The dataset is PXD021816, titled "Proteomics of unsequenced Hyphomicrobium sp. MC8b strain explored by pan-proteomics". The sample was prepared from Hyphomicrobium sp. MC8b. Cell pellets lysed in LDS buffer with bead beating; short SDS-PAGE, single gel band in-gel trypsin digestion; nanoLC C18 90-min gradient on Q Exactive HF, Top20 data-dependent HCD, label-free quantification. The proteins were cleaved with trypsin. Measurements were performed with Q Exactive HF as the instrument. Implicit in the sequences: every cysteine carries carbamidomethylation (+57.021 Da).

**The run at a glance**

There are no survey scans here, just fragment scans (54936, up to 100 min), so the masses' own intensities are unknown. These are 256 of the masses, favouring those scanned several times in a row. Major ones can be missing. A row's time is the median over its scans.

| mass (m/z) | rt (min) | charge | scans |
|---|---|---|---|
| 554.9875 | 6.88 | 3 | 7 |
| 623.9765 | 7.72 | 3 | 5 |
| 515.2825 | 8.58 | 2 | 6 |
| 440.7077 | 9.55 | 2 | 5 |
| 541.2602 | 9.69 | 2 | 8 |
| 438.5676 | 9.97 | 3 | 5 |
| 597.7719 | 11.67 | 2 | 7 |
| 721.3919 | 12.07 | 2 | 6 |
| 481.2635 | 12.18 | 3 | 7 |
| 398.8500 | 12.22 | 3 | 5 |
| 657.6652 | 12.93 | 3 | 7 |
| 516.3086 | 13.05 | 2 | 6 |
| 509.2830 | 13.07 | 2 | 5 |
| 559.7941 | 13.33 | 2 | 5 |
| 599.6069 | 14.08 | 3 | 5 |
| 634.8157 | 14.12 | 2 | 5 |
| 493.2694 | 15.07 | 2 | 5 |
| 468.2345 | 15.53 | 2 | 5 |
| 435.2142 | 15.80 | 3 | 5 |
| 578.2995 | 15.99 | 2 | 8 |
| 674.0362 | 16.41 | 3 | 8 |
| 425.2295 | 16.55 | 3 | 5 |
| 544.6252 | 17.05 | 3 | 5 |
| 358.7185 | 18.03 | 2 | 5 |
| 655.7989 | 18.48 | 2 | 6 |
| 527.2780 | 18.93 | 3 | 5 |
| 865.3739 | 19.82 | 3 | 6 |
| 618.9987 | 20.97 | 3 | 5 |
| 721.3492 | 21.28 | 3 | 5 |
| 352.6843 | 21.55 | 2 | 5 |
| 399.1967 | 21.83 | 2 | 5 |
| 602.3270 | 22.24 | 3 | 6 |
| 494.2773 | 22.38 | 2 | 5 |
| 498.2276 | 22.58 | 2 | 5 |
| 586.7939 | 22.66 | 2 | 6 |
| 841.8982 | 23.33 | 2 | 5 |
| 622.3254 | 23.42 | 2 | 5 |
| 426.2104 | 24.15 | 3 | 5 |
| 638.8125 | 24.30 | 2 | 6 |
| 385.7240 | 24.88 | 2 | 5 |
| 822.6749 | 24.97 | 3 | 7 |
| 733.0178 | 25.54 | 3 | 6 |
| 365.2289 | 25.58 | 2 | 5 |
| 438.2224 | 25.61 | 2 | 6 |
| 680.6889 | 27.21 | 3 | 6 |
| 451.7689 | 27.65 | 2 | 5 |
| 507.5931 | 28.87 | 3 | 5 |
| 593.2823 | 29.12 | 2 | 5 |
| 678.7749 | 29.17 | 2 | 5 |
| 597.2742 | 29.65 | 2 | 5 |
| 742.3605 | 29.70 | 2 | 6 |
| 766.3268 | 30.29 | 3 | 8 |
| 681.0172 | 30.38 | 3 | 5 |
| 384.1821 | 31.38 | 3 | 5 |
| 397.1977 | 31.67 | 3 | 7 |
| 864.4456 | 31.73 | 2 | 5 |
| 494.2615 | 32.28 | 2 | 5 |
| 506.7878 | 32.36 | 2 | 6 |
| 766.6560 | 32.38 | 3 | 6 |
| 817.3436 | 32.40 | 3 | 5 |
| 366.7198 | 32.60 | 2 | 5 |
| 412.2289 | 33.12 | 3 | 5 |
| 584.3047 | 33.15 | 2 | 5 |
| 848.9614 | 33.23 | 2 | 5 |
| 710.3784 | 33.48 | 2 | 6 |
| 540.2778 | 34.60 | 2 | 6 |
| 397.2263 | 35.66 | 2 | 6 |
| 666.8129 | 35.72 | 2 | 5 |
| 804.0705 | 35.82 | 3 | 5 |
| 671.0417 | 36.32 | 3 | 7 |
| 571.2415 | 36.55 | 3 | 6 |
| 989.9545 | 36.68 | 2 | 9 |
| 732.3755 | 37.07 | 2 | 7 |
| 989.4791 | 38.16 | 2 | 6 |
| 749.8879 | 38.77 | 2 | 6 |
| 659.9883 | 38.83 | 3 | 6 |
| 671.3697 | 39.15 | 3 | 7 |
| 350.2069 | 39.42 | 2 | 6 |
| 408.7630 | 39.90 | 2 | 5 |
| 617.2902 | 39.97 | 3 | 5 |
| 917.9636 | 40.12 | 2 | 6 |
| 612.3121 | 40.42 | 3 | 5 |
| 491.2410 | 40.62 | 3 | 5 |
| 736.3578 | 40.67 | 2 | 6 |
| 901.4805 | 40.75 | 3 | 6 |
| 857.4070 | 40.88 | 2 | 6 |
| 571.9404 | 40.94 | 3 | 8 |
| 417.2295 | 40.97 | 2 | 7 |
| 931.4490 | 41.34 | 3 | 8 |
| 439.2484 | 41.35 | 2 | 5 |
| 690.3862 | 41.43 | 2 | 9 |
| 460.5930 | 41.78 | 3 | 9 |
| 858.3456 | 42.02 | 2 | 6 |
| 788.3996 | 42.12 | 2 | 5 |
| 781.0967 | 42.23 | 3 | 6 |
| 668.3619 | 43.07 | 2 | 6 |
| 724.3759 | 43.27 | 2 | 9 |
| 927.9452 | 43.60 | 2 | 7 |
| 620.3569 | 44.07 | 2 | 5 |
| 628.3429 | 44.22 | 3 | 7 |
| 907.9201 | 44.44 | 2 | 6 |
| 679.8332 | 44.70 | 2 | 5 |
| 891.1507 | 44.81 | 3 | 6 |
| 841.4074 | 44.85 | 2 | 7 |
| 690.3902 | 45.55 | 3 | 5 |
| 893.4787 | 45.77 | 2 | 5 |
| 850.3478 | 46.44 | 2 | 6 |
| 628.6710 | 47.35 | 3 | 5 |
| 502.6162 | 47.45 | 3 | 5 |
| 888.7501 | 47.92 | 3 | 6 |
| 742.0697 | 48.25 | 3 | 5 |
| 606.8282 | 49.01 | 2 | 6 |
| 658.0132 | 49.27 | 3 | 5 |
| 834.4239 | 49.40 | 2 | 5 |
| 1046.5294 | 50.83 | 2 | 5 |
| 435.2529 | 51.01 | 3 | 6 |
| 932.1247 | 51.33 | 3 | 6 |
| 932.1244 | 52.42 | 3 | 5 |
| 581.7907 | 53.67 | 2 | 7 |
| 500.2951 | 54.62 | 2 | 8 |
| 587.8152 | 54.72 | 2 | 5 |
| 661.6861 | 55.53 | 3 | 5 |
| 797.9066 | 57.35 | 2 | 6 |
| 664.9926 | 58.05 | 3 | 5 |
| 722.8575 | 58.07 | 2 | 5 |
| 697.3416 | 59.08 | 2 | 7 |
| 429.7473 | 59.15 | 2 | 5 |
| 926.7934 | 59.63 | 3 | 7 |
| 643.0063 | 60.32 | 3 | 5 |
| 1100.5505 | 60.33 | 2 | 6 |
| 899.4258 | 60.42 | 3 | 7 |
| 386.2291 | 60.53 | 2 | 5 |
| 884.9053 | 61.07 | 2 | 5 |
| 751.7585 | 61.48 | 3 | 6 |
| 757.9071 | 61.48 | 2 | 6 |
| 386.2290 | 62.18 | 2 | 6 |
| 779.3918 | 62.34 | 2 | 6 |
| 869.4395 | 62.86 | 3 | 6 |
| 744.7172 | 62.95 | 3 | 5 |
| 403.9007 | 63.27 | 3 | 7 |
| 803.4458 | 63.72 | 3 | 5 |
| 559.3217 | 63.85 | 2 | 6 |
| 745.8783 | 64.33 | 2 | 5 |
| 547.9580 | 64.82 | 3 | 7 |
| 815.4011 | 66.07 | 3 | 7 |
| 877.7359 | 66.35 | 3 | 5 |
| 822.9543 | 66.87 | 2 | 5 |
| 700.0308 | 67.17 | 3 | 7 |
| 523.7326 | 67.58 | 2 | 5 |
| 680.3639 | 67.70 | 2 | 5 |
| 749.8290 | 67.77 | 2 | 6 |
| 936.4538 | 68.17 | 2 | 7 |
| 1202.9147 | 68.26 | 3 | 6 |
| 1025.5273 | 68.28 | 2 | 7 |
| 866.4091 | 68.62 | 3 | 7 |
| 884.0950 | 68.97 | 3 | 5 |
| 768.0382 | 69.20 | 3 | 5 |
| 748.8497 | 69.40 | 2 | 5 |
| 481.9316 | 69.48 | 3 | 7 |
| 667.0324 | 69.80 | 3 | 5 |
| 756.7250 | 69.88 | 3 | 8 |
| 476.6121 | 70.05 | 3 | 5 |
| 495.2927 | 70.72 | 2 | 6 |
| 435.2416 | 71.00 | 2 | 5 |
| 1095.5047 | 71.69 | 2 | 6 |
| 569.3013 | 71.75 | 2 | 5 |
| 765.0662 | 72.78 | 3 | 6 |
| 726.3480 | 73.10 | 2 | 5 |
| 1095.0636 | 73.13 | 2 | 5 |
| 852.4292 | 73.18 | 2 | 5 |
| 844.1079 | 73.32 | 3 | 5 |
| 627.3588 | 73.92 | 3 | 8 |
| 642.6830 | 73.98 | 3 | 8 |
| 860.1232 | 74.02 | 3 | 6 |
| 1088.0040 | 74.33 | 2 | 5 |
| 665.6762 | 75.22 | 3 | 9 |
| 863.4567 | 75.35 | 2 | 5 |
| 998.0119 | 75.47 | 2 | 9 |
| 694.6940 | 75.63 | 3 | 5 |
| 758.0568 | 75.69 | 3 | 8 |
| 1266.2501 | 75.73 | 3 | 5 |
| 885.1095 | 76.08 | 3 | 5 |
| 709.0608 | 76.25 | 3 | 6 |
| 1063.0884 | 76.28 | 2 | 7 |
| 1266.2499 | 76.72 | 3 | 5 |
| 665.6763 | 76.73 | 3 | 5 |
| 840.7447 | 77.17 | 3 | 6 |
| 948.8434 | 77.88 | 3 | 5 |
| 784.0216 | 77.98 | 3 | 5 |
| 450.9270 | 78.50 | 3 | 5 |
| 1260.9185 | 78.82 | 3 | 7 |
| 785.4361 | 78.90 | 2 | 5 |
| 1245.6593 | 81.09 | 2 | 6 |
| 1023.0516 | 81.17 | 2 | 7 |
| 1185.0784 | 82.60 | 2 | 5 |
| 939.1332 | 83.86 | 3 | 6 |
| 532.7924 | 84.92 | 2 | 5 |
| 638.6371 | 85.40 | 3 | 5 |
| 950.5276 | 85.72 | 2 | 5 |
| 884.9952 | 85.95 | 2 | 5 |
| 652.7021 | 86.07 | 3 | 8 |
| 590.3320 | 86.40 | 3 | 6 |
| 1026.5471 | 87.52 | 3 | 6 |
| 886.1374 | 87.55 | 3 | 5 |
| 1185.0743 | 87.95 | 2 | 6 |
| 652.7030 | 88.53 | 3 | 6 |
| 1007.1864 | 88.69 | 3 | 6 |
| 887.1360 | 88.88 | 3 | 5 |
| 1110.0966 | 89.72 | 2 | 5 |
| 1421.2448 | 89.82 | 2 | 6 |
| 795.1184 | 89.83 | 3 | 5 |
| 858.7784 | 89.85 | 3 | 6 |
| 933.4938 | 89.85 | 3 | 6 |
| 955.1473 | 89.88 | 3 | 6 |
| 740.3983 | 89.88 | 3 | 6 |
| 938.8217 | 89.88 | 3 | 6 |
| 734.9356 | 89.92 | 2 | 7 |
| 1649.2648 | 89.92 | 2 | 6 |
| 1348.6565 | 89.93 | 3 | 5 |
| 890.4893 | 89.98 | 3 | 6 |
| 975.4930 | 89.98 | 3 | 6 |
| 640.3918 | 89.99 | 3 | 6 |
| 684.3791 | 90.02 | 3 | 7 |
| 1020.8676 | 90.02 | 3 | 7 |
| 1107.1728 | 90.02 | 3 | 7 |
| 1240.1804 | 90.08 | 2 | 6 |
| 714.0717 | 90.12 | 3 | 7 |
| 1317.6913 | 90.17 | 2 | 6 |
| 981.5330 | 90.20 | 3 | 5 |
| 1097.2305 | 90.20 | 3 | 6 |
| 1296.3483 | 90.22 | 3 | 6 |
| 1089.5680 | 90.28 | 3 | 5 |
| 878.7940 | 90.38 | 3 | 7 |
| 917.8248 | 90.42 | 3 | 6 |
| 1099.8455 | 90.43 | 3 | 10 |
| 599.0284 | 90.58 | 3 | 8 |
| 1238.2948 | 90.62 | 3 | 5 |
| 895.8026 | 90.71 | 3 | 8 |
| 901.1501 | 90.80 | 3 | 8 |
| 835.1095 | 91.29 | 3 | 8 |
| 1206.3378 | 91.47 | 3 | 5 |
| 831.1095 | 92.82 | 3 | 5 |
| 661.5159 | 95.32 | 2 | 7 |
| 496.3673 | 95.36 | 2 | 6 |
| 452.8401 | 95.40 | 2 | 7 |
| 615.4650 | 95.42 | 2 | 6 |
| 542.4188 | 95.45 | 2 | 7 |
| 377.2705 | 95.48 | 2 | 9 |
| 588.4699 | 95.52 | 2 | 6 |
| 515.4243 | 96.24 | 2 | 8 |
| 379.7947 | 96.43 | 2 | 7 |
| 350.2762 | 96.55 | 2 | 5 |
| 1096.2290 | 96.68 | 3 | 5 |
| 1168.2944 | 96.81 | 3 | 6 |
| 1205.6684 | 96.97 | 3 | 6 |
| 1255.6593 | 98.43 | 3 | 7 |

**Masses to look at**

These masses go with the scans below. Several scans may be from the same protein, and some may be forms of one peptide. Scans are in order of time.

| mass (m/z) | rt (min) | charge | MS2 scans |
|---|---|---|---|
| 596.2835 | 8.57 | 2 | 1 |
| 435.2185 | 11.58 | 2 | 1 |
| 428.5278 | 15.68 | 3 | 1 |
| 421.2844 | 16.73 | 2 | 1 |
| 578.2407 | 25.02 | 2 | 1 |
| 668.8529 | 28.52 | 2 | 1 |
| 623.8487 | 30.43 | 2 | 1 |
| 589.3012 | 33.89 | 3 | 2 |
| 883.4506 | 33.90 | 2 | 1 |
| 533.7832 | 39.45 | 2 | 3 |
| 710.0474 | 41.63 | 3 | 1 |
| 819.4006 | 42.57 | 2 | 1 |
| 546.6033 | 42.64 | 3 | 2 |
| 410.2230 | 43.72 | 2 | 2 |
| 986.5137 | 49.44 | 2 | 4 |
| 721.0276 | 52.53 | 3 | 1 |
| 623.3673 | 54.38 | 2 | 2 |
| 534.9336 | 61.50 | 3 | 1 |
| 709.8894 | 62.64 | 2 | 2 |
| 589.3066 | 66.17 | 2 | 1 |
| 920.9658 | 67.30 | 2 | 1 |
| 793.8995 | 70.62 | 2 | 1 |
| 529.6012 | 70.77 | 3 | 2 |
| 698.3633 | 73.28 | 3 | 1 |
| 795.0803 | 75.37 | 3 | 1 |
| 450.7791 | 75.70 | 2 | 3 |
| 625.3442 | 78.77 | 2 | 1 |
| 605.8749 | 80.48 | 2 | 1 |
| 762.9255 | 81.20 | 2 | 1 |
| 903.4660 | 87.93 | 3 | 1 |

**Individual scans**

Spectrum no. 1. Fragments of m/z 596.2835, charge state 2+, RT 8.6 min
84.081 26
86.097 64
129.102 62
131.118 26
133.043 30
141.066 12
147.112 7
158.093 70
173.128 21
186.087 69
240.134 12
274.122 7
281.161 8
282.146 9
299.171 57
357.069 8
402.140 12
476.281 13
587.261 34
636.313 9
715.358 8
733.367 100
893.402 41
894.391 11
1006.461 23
Peptide: NALCPCGSGKK - very strong
Labelled peaks: 84.081 is immonium K-NH3; 86.097 is immonium L/I; 129.102 is y(1)-H2O; 133.043 is immonium C(cam); 147.112 is y(1); 158.093 is a(2); 186.087 is b(2); 274.122 is int(LC); 281.161 is b(3)-H2O; 282.146 is b(3)-NH3; 299.171 is b(3); 476.281 is y(5); 587.261 is int(PCGSGK); 636.313 is y(6); 715.358 is y(7)-H2O; 733.367 is y(7); 893.402 is y(8)

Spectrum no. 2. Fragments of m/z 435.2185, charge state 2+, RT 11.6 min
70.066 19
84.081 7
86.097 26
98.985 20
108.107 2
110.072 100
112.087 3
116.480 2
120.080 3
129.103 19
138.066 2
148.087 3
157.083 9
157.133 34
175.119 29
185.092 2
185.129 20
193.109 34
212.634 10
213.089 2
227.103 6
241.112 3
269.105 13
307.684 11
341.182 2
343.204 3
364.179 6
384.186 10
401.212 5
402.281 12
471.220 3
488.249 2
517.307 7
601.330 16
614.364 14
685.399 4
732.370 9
Peptide: HMLSPER - very strong
Labelled peaks: 70.066 is immonium P; 86.097 is immonium L/I; 110.072 is immonium H; 112.087 is immonium R-NH3; 175.119 is y(1); 185.092 is int(SP); 227.103 is int(PE); 241.112 is a(2); 269.105 is b(2); 364.179 is b(3)-H2O; 384.186 is y(3)-NH3; 401.212 is y(3); 471.220 is y(4)-NH3; 488.249 is y(4); 601.330 is y(5); 732.370 is y(6)

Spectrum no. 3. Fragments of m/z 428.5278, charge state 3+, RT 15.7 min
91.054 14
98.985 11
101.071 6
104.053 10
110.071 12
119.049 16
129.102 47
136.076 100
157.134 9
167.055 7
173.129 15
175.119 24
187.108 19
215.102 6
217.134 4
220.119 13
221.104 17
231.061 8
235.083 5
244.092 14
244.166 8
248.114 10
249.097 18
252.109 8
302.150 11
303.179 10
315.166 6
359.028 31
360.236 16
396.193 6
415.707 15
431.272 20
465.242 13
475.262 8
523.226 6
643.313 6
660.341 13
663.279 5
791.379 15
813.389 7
Peptide: YDDVMNDQRK - strong
Labelled peaks: 101.071 is immonium Q; 104.053 is immonium M; 129.102 is y(1)-H2O; 136.076 is immonium Y; 396.193 is y(6)^2+; 431.272 is y(3); 643.313 is y(5)-NH3; 660.341 is y(5); 791.379 is y(6)

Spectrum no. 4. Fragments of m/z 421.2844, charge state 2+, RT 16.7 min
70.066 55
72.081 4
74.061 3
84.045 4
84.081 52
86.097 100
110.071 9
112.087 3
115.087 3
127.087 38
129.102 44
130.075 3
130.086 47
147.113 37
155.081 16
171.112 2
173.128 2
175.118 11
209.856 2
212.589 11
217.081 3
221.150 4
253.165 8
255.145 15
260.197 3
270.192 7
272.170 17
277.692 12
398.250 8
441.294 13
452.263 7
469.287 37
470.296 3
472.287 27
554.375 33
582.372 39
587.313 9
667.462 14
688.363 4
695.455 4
Peptide: LRQALLK - moderate
Labelled peaks: 84.045 is immonium Q-NH3; 84.081 is immonium K-NH3; 86.097 is immonium L/I; 112.087 is immonium R-NH3; 129.102 is y(1)-H2O; 130.086 is y(1)-NH3; 147.113 is y(1); 253.165 is b(2)-NH3; 260.197 is y(2); 270.192 is b(2); 398.250 is b(3); 441.294 is a(4); 452.263 is b(4)-NH3; 469.287 is b(4); 554.375 is a(5); 582.372 is b(5); 667.462 is a(6); 695.455 is b(6)

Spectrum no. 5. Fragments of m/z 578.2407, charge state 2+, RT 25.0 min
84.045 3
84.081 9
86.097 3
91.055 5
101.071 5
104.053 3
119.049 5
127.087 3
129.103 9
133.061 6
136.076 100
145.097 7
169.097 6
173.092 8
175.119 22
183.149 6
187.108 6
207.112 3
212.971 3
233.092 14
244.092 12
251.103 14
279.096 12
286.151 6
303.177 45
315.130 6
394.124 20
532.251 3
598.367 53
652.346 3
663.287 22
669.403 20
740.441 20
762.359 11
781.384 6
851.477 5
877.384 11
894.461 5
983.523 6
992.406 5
Compared with scan 3, this peptide measures about 128.09 Da lighter. Shifted by that mass: that scan's y(3) to 303.177 (y(2) here), y(5) to 532.251 (y(4) here), y(6) to 663.287 (y(5) here).
Peptide: YDDVMNDQR - very strong
Labelled peaks: 84.045 is immonium Q-NH3; 101.071 is immonium Q; 104.053 is immonium M; 136.076 is immonium Y; 175.119 is y(1); 244.092 is int(DQ); 251.103 is a(2); 279.096 is b(2); 286.151 is y(2)-NH3; 303.177 is y(2); 394.124 is b(3); 532.251 is y(4); 663.287 is y(5); 762.359 is y(6); 877.384 is y(7); 992.406 is y(8)

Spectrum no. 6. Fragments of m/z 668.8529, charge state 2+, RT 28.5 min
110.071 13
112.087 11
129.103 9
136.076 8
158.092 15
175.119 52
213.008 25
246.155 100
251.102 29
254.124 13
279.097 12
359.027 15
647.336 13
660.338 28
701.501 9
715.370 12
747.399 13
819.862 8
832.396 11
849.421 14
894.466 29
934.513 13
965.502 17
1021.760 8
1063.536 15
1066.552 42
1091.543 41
Peptide: NRTAFTASIEAR - very strong
Labelled peaks: 112.087 is immonium R-NH3; 158.092 is y(1)-NH3; 175.119 is y(1); 246.155 is y(2); 254.124 is b(2)-NH3; 660.338 is precursor-NH3^2+; 747.399 is y(7); 832.396 is b(8)-NH3; 849.421 is b(8); 894.466 is y(8); 965.502 is y(9); 1066.552 is y(10); 1091.543 is b(10)

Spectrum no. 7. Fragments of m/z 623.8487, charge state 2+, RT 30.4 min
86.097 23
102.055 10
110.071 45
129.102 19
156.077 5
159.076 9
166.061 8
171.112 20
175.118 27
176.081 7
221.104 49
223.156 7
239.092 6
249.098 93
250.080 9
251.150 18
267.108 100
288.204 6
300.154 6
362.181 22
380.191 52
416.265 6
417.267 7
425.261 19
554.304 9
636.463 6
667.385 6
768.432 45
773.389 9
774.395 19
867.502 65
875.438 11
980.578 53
Peptide: EHLVTLEHLR - very strong
Labelled peaks: 86.097 is immonium L/I; 102.055 is a(1); 110.071 is immonium H; 175.118 is y(1); 223.156 is int(HL-CO); 249.098 is b(2)-H2O; 251.150 is int(HL); 267.108 is b(2); 288.204 is y(2); 362.181 is b(3)-H2O; 380.191 is b(3); 425.261 is y(3); 554.304 is y(4); 667.385 is y(5); 768.432 is y(6); 867.502 is y(7); 980.578 is y(8)

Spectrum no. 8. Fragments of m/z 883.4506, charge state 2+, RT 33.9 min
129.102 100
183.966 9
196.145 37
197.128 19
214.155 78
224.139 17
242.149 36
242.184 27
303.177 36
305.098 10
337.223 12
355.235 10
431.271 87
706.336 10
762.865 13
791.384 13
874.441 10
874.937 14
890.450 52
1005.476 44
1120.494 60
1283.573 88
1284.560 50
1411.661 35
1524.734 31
Peptide: QILKYDDVMNDQRK - very strong
Labelled peaks: 129.102 is y(1)-H2O; 214.155 is a(2); 224.139 is b(2)-H2O; 242.149 is b(2); 242.184 is int(LK); 337.223 is b(3)-H2O; 355.235 is b(3); 431.271 is y(3); 706.336 is y(11)^2+; 762.865 is y(12)^2+; 791.384 is y(6); 874.441 is precursor-H2O^2+; 874.937 is precursor-NH3^2+; 890.450 is y(7); 1005.476 is y(8); 1120.494 is y(9); 1283.573 is y(10); 1411.661 is y(11); 1524.734 is y(12)

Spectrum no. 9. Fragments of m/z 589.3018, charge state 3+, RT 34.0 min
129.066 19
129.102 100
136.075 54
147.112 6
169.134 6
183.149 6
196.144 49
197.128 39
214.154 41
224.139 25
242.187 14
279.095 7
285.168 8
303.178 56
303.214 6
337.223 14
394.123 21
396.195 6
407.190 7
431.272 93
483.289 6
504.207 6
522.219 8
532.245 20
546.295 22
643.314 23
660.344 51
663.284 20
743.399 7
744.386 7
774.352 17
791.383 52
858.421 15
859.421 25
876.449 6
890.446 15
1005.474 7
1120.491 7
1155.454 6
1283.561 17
The same neutral mass as scan 8, in a different charge state and at about the same time. The peaks in common include scan 8's y(3), y(6), y(7), y(8), y(9) and y(10).
Peptide: QILKYDDVMNDQRK - very strong
Labelled peaks: 129.102 is y(1)-H2O; 136.075 is immonium Y; 147.112 is y(1); 214.154 is a(2); 224.139 is b(2)-H2O; 242.187 is int(LK); 279.095 is int(YD); 285.168 is int(QR); 303.214 is y(2); 337.223 is b(3)-H2O; 394.123 is int(YDD); 396.195 is y(6)^2+; 407.190 is int(KYD); 431.272 is y(3); 522.219 is int(KYDD); 546.295 is y(4); 643.314 is y(5)-NH3; 660.344 is y(5); 743.399 is b(6)-H2O; 744.386 is b(6)-NH3; 774.352 is y(6)-NH3; 791.383 is y(6); 858.421 is b(7)-H2O; 859.421 is b(7)-NH3; 876.449 is b(7); 890.446 is y(7); 1005.474 is y(8); 1120.491 is y(9); 1283.561 is y(10)

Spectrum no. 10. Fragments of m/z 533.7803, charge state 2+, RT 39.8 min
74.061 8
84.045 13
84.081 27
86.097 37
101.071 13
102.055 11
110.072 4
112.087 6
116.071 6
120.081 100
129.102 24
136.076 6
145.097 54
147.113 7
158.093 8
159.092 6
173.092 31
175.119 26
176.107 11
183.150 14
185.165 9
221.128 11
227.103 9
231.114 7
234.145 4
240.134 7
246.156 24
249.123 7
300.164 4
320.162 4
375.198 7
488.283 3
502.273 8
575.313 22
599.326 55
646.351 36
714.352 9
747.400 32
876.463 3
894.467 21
Against scan 6, the neutral mass is about 270.15 Da lighter. Recurring here: that scan's y(1), y(2), y(7) and y(8).
Peptide: TAFTASIEAR - very strong
Labelled peaks: 74.061 is a(1); 84.045 is immonium E-H2O; 86.097 is immonium L/I; 102.055 is immonium E; 112.087 is immonium R-NH3; 120.081 is immonium F; 145.097 is a(2); 158.093 is y(1)-NH3; 173.092 is b(2); 175.119 is y(1); 221.128 is int(FT-CO); 231.114 is int(FT-H2O); 246.156 is y(2); 249.123 is int(FT); 320.162 is b(3); 375.198 is y(3); 488.283 is y(4); 575.313 is y(5); 646.351 is y(6); 747.400 is y(7); 876.463 is y(8)-H2O; 894.467 is y(8)

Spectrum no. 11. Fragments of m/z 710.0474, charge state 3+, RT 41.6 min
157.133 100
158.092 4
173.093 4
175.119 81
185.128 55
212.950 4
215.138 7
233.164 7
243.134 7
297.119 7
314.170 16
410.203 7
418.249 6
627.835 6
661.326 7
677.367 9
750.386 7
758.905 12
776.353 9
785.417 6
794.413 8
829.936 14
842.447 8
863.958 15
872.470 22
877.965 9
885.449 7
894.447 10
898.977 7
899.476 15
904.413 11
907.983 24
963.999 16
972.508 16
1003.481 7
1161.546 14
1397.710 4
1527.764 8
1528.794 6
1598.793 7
Peptide: ALEAGGLYVLATERHESRR - very strong
Labelled peaks: 157.133 is a(2); 158.092 is y(1)-NH3; 173.093 is int(AT); 175.119 is y(1); 185.128 is b(2); 215.138 is int(LE-CO); 243.134 is int(LE); 314.170 is b(3); 418.249 is y(3); 627.835 is y(10)^2+; 677.367 is y(11)^2+; 750.386 is y(12)-NH3^2+; 758.905 is y(12)^2+; 863.958 is y(15)-NH3^2+; 872.470 is y(15)^2+; 898.977 is y(16)-H2O^2+; 899.476 is b(17)^2+; 907.983 is y(16)^2+; 963.999 is y(17)-NH3^2+; 972.508 is y(17)^2+

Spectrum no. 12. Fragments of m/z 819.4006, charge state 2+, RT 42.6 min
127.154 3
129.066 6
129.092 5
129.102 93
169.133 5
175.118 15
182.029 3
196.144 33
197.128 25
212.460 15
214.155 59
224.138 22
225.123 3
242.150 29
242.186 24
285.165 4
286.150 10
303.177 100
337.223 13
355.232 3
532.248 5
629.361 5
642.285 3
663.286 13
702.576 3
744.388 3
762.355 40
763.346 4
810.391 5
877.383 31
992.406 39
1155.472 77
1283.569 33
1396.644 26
Compared with scan 9, this peptide measures about 128.10 Da lighter. Moved by the same mass: that scan's y(2) to 175.118 (y(1) here), y(3) to 303.177 (y(2) here), y(5) to 532.248 (y(4) here), y(6) to 663.286 (y(5) here), y(7) to 762.355 (y(6) here).
Peptide: QILKYDDVMNDQR - very strong
Labelled peaks: 175.118 is y(1); 214.155 is a(2); 224.138 is b(2)-H2O; 225.123 is b(2)-NH3; 242.150 is b(2); 242.186 is int(LK); 285.165 is y(2)-H2O; 286.150 is y(2)-NH3; 303.177 is y(2); 337.223 is b(3)-H2O; 355.232 is b(3); 532.248 is y(4); 629.361 is b(5)-NH3; 642.285 is y(10)^2+; 663.286 is y(5); 744.388 is b(6)-NH3; 762.355 is y(6); 810.391 is precursor-H2O^2+; 877.383 is y(7); 992.406 is y(8); 1155.472 is y(9); 1283.569 is y(10); 1396.644 is y(11)

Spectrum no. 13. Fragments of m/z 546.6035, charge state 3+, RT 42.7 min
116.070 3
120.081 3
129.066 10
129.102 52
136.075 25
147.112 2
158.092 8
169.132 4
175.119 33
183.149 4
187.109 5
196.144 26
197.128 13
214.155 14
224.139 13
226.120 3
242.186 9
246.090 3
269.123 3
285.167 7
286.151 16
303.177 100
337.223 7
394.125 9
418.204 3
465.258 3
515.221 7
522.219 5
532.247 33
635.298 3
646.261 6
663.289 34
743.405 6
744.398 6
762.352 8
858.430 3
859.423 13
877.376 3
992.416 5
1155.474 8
Same neutral mass as scan 12, at another charge and at about the same time. Shared peaks include scan 12's y(1), y(2), y(4), y(5), y(6), y(7), y(8) and y(9).
Peptide: QILKYDDVMNDQR - very strong
Labelled peaks: 136.075 is immonium Y; 158.092 is y(1)-NH3; 175.119 is y(1); 214.155 is a(2); 224.139 is b(2)-H2O; 242.186 is int(LK); 246.090 is int(MN); 285.167 is y(2)-H2O; 286.151 is y(2)-NH3; 303.177 is y(2); 337.223 is b(3)-H2O; 394.125 is int(YDD); 418.204 is y(3); 515.221 is y(4)-NH3; 522.219 is int(KYDD); 532.247 is y(4); 646.261 is y(5)-NH3; 663.289 is y(5); 743.405 is b(6)-H2O; 744.398 is b(6)-NH3; 762.352 is y(6); 858.430 is b(7)-H2O; 859.423 is b(7)-NH3; 877.376 is y(7); 992.416 is y(8); 1155.474 is y(9)

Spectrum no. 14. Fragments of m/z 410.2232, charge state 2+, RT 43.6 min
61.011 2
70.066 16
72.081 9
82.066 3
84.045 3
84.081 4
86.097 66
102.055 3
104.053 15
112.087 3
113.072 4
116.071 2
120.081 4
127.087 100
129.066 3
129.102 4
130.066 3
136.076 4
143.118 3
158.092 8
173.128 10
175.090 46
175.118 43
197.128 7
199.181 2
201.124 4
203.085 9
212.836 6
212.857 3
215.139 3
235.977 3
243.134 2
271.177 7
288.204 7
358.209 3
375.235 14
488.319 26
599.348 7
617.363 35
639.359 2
Peptide: AMELSLR - very strong
Labelled peaks: 84.045 is immonium E-H2O; 86.097 is immonium L/I; 102.055 is immonium E; 104.053 is immonium M; 112.087 is immonium R-NH3; 158.092 is y(1)-NH3; 173.128 is int(LS-CO); 175.090 is a(2); 175.118 is y(1); 201.124 is int(LS); 203.085 is b(2); 215.139 is int(EL-CO); 243.134 is int(EL); 271.177 is y(2)-NH3; 288.204 is y(2); 358.209 is y(3)-NH3; 375.235 is y(3); 488.319 is y(4); 599.348 is y(5)-H2O; 617.363 is y(5)

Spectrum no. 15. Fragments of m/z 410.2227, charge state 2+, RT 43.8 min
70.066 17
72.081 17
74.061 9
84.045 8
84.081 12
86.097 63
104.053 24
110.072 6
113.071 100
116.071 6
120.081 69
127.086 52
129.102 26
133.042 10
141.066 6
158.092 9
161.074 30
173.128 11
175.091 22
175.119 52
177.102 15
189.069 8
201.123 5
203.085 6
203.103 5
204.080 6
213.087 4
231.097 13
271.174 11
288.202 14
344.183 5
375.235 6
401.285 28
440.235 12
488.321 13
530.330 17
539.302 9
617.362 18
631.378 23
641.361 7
Same precursor as scan 14 and at about the same time. The peaks in common include scan 14's b(2), y(1), y(2), y(3), y(4) and y(5).
Peptide: AMELSLR - very strong
Labelled peaks: 84.045 is immonium E-H2O; 86.097 is immonium L/I; 104.053 is immonium M; 158.092 is y(1)-NH3; 175.091 is a(2); 175.119 is y(1); 203.085 is b(2); 271.174 is y(2)-NH3; 288.202 is y(2); 375.235 is y(3); 488.321 is y(4); 617.362 is y(5)

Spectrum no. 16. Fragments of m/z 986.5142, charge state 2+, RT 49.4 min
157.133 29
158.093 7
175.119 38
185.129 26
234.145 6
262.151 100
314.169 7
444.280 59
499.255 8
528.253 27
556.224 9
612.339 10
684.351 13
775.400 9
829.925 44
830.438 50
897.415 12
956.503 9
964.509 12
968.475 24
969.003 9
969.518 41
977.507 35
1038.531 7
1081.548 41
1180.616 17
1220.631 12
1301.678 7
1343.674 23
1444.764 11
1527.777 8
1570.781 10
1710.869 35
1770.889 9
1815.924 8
Relative to scan 11, the neutral mass is about 156.11 Da lighter. Recurring here: that scan's b(2), b(3) and y(1). Shifted by that mass, divided by the ion's charge: that scan's y(16)^2+ to 829.925 (y(15)^2+ here).
Peptide: ALEAGGLYVLATERHESR - very strong
Labelled peaks: 157.133 is a(2); 158.093 is y(1)-NH3; 175.119 is y(1); 185.129 is b(2); 262.151 is y(2); 314.169 is b(3); 499.255 is b(6); 528.253 is y(4); 612.339 is b(7); 684.351 is y(5); 775.400 is b(8); 829.925 is y(15)^2+; 897.415 is y(7)-NH3; 977.507 is precursor-H2O^2+; 1081.548 is y(9)-NH3; 1180.616 is y(10)-NH3; 1343.674 is y(11)-NH3; 1444.764 is b(14); 1570.781 is y(14)-NH3; 1710.869 is b(16); 1770.889 is y(16)-NH3

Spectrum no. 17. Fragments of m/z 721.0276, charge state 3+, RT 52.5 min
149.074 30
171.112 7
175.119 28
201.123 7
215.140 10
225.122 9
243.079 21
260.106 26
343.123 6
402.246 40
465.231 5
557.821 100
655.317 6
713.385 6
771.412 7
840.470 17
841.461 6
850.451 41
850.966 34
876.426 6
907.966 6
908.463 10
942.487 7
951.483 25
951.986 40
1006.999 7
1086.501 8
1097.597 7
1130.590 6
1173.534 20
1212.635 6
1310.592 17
Peptide: MQSDGTVNVDGTVAIRDLNR - weak or MQSDGTVNVDGTVAIRDINR - weak
The I/L forms fit the peaks equally well.
Labelled peaks for the leading candidate: 171.112 is int(VA); 175.119 is y(1); 201.123 is int(TV); 243.079 is b(2)-NH3; 260.106 is b(2); 402.246 is y(3); 557.821 is y(10)^2+; 713.385 is y(13)-NH3^2+; 771.412 is y(14)^2+; 840.470 is y(7)-NH3; 841.461 is y(16)-H2O^2+; 850.451 is y(16)^2+; 907.966 is y(17)^2+; 908.463 is y(17)^2+ isotope; 942.487 is y(18)-H2O^2+; 951.483 is y(18)^2+; 951.986 is y(18)^2+ isotope; 1006.999 is y(19)-NH3^2+; 1097.597 is y(10)-NH3; 1212.635 is y(11)-NH3

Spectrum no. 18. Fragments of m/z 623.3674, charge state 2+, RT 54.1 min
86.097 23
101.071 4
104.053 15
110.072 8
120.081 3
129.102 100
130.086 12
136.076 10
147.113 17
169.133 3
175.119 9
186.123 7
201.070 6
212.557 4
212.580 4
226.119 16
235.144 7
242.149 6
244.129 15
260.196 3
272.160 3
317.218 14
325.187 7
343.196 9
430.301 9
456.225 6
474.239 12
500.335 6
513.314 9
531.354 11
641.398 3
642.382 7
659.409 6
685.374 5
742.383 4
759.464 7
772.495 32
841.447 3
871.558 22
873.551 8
Peptide: MDKVLQTLGLK - very strong
Labelled peaks: 86.097 is immonium L/I; 101.071 is immonium Q; 104.053 is immonium M; 129.102 is y(1)-H2O; 130.086 is y(1)-NH3; 147.113 is y(1); 242.149 is int(LQ); 244.129 is int(DK); 260.196 is y(2); 272.160 is int(TLG); 317.218 is y(3); 343.196 is int(DKV); 430.301 is y(4); 456.225 is b(4)-H2O; 474.239 is b(4); 500.335 is y(9)^2+; 531.354 is y(5); 641.398 is y(6)-H2O; 642.382 is y(6)-NH3; 659.409 is y(6); 772.495 is y(7); 871.558 is y(8)

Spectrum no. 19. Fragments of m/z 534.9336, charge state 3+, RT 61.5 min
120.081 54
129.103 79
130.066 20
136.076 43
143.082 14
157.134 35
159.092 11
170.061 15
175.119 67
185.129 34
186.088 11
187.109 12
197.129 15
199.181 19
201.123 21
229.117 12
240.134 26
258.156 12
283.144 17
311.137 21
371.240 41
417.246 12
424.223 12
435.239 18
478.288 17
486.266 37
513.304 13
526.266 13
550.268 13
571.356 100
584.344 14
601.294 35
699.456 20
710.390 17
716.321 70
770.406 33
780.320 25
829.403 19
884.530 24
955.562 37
Peptide: SKFYLALDDDLM(+15.99)R - very strong
Labelled peaks: 120.081 is immonium F; 136.076 is immonium Y; 175.119 is y(1); 258.156 is y(2)-CH4SO; 371.240 is y(3)-CH4SO; 424.223 is int(FYL); 435.239 is y(3); 486.266 is y(4)-CH4SO; 526.266 is b(4); 550.268 is y(4); 601.294 is y(5)-CH4SO; 710.390 is b(6); 716.321 is y(6)-CH4SO; 780.320 is y(6); 829.403 is y(7)-CH4SO

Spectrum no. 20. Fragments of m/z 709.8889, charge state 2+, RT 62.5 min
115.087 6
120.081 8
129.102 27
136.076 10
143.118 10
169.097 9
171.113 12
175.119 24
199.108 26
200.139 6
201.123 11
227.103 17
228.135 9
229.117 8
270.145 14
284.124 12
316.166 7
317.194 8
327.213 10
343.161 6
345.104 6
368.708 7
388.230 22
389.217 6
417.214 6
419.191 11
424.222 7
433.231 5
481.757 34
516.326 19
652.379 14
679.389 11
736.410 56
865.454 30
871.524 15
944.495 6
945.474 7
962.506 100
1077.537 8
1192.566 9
Peptide: TPAFMPVGTVATVK - strong
Labelled peaks: 120.081 is immonium F; 129.102 is y(1)-H2O; 171.113 is a(2); 199.108 is b(2); 270.145 is b(3); 389.217 is a(4); 417.214 is b(4); 871.524 is y(9)

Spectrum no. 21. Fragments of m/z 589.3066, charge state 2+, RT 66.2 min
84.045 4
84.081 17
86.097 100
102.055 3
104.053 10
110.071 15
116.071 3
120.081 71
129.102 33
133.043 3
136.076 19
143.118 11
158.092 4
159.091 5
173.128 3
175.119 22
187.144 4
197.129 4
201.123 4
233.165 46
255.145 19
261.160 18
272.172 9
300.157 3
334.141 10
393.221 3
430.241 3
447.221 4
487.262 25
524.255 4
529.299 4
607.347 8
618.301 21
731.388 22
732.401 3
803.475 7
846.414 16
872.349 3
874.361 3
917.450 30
Peptide: LFADIMGSAPR - very strong
Labelled peaks: 86.097 is immonium L/I; 104.053 is immonium M; 120.081 is immonium F; 158.092 is y(1)-NH3; 175.119 is y(1); 233.165 is a(2); 255.145 is y(2)-NH3; 261.160 is b(2); 272.172 is y(2); 300.157 is int(ADI); 334.141 is int(FAD); 430.241 is y(4); 447.221 is b(4); 487.262 is y(5); 524.255 is y(10)-NH3^2+; 618.301 is y(6); 731.388 is y(7); 846.414 is y(8); 917.450 is y(9)

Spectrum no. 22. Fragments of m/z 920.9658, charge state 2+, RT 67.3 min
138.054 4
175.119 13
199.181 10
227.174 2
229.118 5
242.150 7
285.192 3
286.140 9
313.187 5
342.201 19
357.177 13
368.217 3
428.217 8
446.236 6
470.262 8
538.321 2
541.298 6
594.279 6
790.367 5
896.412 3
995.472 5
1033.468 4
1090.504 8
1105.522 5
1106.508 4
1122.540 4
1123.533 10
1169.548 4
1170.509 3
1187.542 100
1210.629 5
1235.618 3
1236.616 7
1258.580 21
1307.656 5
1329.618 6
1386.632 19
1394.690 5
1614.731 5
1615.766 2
Peptide: IIDLGAAPGGWSQEAAER - very strong
Labelled peaks: 175.119 is y(1); 199.181 is a(2); 227.174 is b(2); 229.118 is int(ID); 242.150 is int(LGA); 286.140 is int(DLG); 313.187 is int(LGAA); 342.201 is b(3); 357.177 is int(DLGA); 446.236 is y(4); 594.279 is y(11)^2+; 790.367 is y(7); 1033.468 is y(9); 1170.509 is y(11)-NH3; 1187.542 is y(11); 1258.580 is y(12); 1329.618 is y(13); 1386.632 is y(14)

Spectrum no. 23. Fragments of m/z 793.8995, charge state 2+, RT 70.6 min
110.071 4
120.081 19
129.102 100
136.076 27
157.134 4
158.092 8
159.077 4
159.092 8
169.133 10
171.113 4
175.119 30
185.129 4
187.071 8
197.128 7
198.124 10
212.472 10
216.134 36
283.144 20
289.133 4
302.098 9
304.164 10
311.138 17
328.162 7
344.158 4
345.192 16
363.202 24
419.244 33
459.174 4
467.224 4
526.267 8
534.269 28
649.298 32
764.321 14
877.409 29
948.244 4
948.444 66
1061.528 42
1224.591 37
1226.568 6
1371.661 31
Relative to scan 19, the neutral mass is about 15.99 Da lighter. Recurring here: that scan's b(4) and y(1). Moved by the same mass: scan 19's y(3) to 419.244, y(4) to 534.269, y(6) to 764.321.
Peptide: SKFYLALDDDLMR - very strong
Labelled peaks: 120.081 is immonium F; 136.076 is immonium Y; 157.134 is int(LA-CO); 158.092 is y(1)-NH3; 175.119 is y(1); 185.129 is int(LA); 198.124 is b(2)-H2O; 216.134 is b(2); 283.144 is int(FY-CO); 289.133 is y(2)-NH3; 311.138 is int(FY); 345.192 is b(3)-H2O; 363.202 is b(3); 419.244 is y(3); 459.174 is int(LDDD); 526.267 is b(4); 534.269 is y(4); 649.298 is y(5); 764.321 is y(6); 877.409 is y(7); 948.444 is y(8); 1061.528 is y(9); 1224.591 is y(10); 1371.661 is y(11)

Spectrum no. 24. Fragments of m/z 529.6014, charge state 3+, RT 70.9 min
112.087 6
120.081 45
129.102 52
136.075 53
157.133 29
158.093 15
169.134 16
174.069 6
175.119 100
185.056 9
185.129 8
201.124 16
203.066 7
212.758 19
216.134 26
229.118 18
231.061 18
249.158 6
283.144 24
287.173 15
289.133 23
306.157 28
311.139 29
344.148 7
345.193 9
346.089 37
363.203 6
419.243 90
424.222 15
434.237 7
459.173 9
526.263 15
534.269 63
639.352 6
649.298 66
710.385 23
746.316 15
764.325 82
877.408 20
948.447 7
Same neutral mass as scan 23, at another charge and at about the same time. Recurring here: scan 23's b(4), y(1), y(3), y(4), y(5), y(6), y(7) and y(8).
Peptide: SKFYLALDDDLMR - very strong
Labelled peaks: 112.087 is immonium R-NH3; 120.081 is immonium F; 136.075 is immonium Y; 157.133 is int(LA-CO); 158.093 is y(1)-NH3; 175.119 is y(1); 185.129 is int(LA); 201.124 is int(LD-CO); 203.066 is int(DD-CO); 216.134 is b(2); 229.118 is int(LD); 231.061 is int(DD); 283.144 is int(FY-CO); 289.133 is y(2)-NH3; 306.157 is y(2); 311.139 is int(FY); 344.148 is int(LDD); 345.193 is b(3)-H2O; 346.089 is int(DDD); 363.203 is b(3); 419.243 is y(3); 424.222 is int(FYL); 459.173 is int(LDDD); 526.263 is b(4); 534.269 is y(4); 639.352 is b(5); 649.298 is y(5); 710.385 is b(6); 746.316 is y(6)-H2O; 764.325 is y(6); 877.408 is y(7); 948.447 is y(8)

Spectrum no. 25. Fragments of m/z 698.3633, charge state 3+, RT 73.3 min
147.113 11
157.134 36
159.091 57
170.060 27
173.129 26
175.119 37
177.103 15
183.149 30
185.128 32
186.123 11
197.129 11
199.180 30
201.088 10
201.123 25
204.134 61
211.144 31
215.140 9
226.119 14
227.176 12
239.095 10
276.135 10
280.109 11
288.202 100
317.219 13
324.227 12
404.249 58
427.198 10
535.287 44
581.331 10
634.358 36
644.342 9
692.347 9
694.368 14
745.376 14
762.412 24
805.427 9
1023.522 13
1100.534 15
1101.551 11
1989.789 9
Peptide: WEKPILTDSGGFQVMSLGK - strong
Labelled peaks: 147.113 is y(1); 159.091 is immonium W; 186.123 is y(2)-H2O; 204.134 is y(2); 317.219 is y(3); 324.227 is int(PIL); 404.249 is y(4); 427.198 is b(3)-NH3; 535.287 is y(5); 634.358 is y(6); 692.347 is precursor-H2O^3+; 762.412 is y(7); 1023.522 is y(10)

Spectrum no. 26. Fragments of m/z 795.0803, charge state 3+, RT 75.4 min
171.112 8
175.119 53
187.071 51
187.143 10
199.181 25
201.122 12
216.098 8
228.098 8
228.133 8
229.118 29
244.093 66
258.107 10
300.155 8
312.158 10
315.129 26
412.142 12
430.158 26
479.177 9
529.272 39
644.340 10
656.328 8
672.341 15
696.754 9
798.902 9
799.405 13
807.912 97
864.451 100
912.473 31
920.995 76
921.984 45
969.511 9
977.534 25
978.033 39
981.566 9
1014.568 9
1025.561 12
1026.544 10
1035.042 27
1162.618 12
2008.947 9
Peptide: DAGADILLGNTYHLMLRPGAER - weak or DAGADIILGNTYHLMLRPGAER - weak
The I/L forms fit the peaks equally well.
Labelled peaks for the leading candidate: 171.112 is int(LG); 175.119 is y(1); 187.071 is b(2); 201.122 is int(DI-CO); 216.098 is a(3); 229.118 is int(DI); 244.093 is b(3); 258.107 is int(GAE); 300.155 is int(ADI); 315.129 is b(4); 412.142 is b(5)-H2O; 430.158 is b(5); 529.272 is y(5); 656.328 is b(7); 798.902 is y(14)-H2O^2+; 799.405 is y(14)-NH3^2+; 807.912 is y(14)^2+; 864.451 is y(15)^2+; 912.473 is y(8)-NH3; 920.995 is y(16)^2+; 977.534 is y(17)^2+; 978.033 is y(17)^2+ isotope; 1025.561 is y(9)-NH3; 1026.544 is y(18)-NH3^2+; 1035.042 is y(18)^2+; 1162.618 is y(10)-NH3

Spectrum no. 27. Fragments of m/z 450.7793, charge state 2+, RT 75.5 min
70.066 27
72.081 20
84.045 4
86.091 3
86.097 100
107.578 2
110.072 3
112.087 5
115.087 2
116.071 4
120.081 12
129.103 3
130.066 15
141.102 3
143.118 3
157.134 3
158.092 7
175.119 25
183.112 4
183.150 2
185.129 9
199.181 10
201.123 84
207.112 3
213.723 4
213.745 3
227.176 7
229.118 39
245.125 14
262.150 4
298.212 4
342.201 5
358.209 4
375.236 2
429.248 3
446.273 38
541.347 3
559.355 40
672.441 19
Peptide: DLLLALSR - very strong
Labelled peaks: 86.097 is immonium L/I; 112.087 is immonium R-NH3; 157.134 is int(LA-CO); 158.092 is y(1)-NH3; 175.119 is y(1); 185.129 is int(LA); 199.181 is int(LL-CO); 201.123 is a(2); 227.176 is int(LL); 229.118 is b(2); 245.125 is y(2)-NH3; 262.150 is y(2); 298.212 is int(LLA); 342.201 is b(3); 358.209 is y(3)-NH3; 375.236 is y(3); 429.248 is y(4)-NH3; 446.273 is y(4); 541.347 is y(5)-H2O; 559.355 is y(5); 672.441 is y(6)

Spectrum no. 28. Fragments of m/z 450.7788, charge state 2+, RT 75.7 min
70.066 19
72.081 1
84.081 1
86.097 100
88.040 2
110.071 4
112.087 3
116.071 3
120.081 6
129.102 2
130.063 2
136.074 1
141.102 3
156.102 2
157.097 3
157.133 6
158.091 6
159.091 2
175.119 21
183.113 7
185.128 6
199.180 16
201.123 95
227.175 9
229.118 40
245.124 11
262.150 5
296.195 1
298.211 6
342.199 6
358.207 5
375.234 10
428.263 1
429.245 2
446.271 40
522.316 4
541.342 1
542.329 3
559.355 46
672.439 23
The same precursor as scan 27 and at about the same time. Shared peaks include scan 27's b(2), b(3), y(1), y(2), y(3), y(4), y(5) and y(6).
Peptide: DLLLALSR - very strong
Labelled peaks: 86.097 is immonium L/I; 88.040 is a(1); 112.087 is immonium R-NH3; 157.133 is int(LA-CO); 158.091 is y(1)-NH3; 175.119 is y(1); 185.128 is int(LA); 199.180 is int(LL-CO); 201.123 is a(2); 227.175 is int(LL); 229.118 is b(2); 245.124 is y(2)-NH3; 262.150 is y(2); 298.211 is int(LLA); 342.199 is b(3); 358.207 is y(3)-NH3; 375.234 is y(3); 428.263 is y(4)-H2O; 429.245 is y(4)-NH3; 446.271 is y(4); 541.342 is y(5)-H2O; 542.329 is y(5)-NH3; 559.355 is y(5); 672.439 is y(6)

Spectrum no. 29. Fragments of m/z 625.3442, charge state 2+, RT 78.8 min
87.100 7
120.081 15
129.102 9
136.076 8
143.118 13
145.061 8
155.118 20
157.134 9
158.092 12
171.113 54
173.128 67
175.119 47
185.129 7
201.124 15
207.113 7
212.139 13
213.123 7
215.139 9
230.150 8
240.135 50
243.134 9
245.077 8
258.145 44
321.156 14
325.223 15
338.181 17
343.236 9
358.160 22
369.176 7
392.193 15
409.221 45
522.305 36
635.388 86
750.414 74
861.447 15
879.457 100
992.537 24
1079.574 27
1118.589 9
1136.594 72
Peptide: IGSIEDLIAYR - very strong
Labelled peaks: 136.076 is immonium Y; 143.118 is a(2); 145.061 is int(GS); 157.134 is int(IA-CO); 158.092 is y(1)-NH3; 171.113 is b(2); 173.128 is int(SI-CO); 175.119 is y(1); 185.129 is int(IA); 201.124 is int(SI); 215.139 is int(IE-CO); 230.150 is a(3); 240.135 is b(3)-H2O; 243.134 is int(IE); 245.077 is int(ED); 258.145 is b(3); 321.156 is y(2)-NH3; 338.181 is y(2); 358.160 is int(IED); 392.193 is y(3)-NH3; 409.221 is y(3); 522.305 is y(4); 635.388 is y(5); 750.414 is y(6); 861.447 is y(7)-H2O; 879.457 is y(7); 992.537 is y(8); 1079.574 is y(9); 1118.589 is y(10)-H2O; 1136.594 is y(10)

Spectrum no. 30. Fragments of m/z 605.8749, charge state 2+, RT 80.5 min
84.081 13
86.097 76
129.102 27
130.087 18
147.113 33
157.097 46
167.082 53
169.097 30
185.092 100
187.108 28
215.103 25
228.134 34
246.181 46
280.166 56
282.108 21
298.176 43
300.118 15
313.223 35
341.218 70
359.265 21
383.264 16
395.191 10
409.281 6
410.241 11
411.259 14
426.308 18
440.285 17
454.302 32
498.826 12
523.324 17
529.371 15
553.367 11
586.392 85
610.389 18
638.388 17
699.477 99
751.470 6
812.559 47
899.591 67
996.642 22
Peptide: VDPSILGGLIVK - weak or VDPSLLGGLIVK - weak
The I/L forms fit the peaks equally well.
Labelled peaks for the leading candidate: 84.081 is immonium K-NH3; 86.097 is immonium L/I; 129.102 is y(1)-H2O; 130.087 is y(1)-NH3; 147.113 is y(1); 157.097 is int(PS-CO); 167.082 is int(PS-H2O); 185.092 is int(PS); 187.108 is a(2); 215.103 is b(2); 228.134 is int(LGG); 246.181 is y(2); 280.166 is int(PSI-H2O); 282.108 is int(DPS-H2O); 298.176 is int(PSI); 300.118 is int(DPS); 341.218 is int(ILGG); 359.265 is y(3); 383.264 is int(GLIV); 411.259 is int(PSIL); 498.826 is y(10)^2+; 529.371 is y(5); 586.392 is y(6); 699.477 is y(7); 812.559 is y(8); 899.591 is y(9); 996.642 is y(10)

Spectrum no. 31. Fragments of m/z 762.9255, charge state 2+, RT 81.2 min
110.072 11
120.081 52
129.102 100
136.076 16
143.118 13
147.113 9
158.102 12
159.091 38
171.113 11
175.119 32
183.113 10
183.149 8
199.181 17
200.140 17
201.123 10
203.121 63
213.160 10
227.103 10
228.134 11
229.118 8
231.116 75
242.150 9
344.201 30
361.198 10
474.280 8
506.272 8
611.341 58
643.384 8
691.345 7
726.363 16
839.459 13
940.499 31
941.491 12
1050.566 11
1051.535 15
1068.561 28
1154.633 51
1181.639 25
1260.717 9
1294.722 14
Peptide: MVLLQTLDHLWR - very strong
Labelled peaks: 110.072 is immonium H; 159.091 is immonium W; 175.119 is y(1); 201.123 is int(LD-CO); 203.121 is a(2); 213.160 is int(VL); 229.118 is int(LD); 231.116 is b(2); 242.150 is int(LQ); 344.201 is b(3); 361.198 is y(2); 474.280 is y(3); 611.341 is y(4); 726.363 is y(5); 839.459 is y(6); 940.499 is y(7); 1051.535 is y(8)-NH3; 1068.561 is y(8); 1181.639 is y(9); 1294.722 is y(10)

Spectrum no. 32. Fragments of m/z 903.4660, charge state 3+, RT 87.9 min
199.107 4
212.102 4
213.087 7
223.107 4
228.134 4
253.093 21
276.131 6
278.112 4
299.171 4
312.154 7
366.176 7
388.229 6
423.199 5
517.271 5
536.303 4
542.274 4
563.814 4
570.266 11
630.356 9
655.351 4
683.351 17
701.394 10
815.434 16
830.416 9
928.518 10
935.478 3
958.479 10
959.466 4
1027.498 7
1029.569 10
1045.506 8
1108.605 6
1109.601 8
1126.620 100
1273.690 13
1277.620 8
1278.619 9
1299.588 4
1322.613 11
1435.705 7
Peptide: DHIGFIFQSYNLFPTLNALENVR - very strong
Labelled peaks: 199.107 is int(PT); 212.102 is b(4)^2+; 228.134 is int(NL); 253.093 is b(2); 278.112 is int(YN); 299.171 is int(LNA); 366.176 is b(3); 388.229 is y(3); 423.199 is b(4); 517.271 is y(4); 542.274 is a(5); 563.814 is y(10)^2+; 570.266 is b(5); 630.356 is y(5); 655.351 is a(6); 683.351 is b(6); 701.394 is y(6); 815.434 is y(7); 830.416 is b(7); 928.518 is y(8); 958.479 is b(8); 1027.498 is b(9)-H2O; 1029.569 is y(9); 1045.506 is b(9); 1108.605 is y(10)-H2O; 1109.601 is y(10)-NH3; 1126.620 is y(10); 1273.690 is y(11); 1322.613 is b(11); 1435.705 is b(12)

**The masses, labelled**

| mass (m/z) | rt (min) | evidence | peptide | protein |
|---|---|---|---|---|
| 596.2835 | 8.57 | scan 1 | NALCPCGSGKK | secA |
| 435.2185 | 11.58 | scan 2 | HMLSPER | tgt |
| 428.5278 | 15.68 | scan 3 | YDDVMNDQRK | secA |
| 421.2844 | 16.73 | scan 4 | LRQALLK (uncertain) | Murein L,D-transpeptidase YcbB/YkuD (A0A1I7MZL7), if the peptide is right |
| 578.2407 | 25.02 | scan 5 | YDDVMNDQR | secA |
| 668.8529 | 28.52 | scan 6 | NRTAFTASIEAR | ribB |
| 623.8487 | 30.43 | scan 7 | EHLVTLEHLR | secA |
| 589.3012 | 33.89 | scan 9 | QILKYDDVMNDQRK | secA |
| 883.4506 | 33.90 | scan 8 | QILKYDDVMNDQRK | secA |
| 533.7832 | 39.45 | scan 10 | TAFTASIEAR | ribB |
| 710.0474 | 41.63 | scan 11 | ALEAGGLYVLATERHESRR | secA |
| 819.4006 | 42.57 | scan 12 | QILKYDDVMNDQR | secA |
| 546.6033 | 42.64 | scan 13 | QILKYDDVMNDQR | secA |
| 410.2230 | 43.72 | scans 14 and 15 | AMELSLR | tgt |
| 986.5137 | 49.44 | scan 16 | ALEAGGLYVLATERHESR | secA |
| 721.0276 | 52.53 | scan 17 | MQSDGTVNVDGTVAIRDLNR (I or L uncertain) | Mg2+ and Co2+ transporter CorB, contains DUF21, CBS pair, and CorC-HlyC domains (A0A1I7NRV8) |
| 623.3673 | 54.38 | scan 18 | MDKVLQTLGLK | secA |
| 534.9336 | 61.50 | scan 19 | SKFYLALDDDLM(+15.99)R | secA |
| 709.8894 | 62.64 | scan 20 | TPAFMPVGTVATVK | tgt |
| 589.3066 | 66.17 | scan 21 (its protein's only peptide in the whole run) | LFADIMGSAPR | glnE (rests on one peptide) |
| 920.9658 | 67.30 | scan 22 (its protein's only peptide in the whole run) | IIDLGAAPGGWSQEAAER | rlmE (rests on one peptide) |
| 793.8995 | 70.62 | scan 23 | SKFYLALDDDLMR | secA |
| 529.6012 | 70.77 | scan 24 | SKFYLALDDDLMR | secA |
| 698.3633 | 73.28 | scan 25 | WEKPILTDSGGFQVMSLGK | tgt |
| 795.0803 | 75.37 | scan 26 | DAGADILLGNTYHLMLRPGAER (I or L uncertain) | tgt |
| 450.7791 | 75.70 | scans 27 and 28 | DLLLALSR | a variant or close relative of Mg2+ and Co2+ transporter CorB, contains DUF21, CBS pair, and CorC-HlyC domains (A0A1I7NRV8) |
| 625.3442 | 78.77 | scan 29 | IGSIEDLIAYR | ribB |
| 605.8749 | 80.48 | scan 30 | VDPSILGGLIVK (I or L uncertain) | atpH |
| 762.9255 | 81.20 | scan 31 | MVLLQTLDHLWR | secA |
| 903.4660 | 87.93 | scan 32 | DHIGFIFQSYNLFPTLNALENVR | - |

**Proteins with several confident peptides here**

- Scans 1, 3, 5, 7, 8, 9, 11, 12, 13, 16, 18, 19, 23, 24 and 31: 11 peptides of Protein translocase subunit SecA (secA, A0A1I7NS47, Hyphomicrobium facile). These scans cover residues 596-614, 632-644, 651-661, 692-705, 812-833 and 964-974 of its 983 residues.
- Scans 2, 14, 15, 20, 25 and 26: 5 peptides of Queuine tRNA-ribosyltransferase (tgt, A0A1I7N300, Hyphomicrobium facile). These scans cover residues 42-55, 64-85, 98-116, 136-142 and 174-180 of its 396 residues.
- Scans 6, 10 and 29: 3 peptides of 3,4-dihydroxy-2-butanone 4-phosphate synthase (ribB, N0BDR2, Hyphomicrobium denitrificans). These scans cover residues 94-105 and 202-212 of its 382 residues.
- Scans 17, 27 and 28: 2 peptides of Mg2+ and Co2+ transporter CorB, contains DUF21, CBS pair, and CorC-HlyC domains (SAMN04488557_3148, A0A1I7NRV8, Hyphomicrobium facile) or of its close relatives.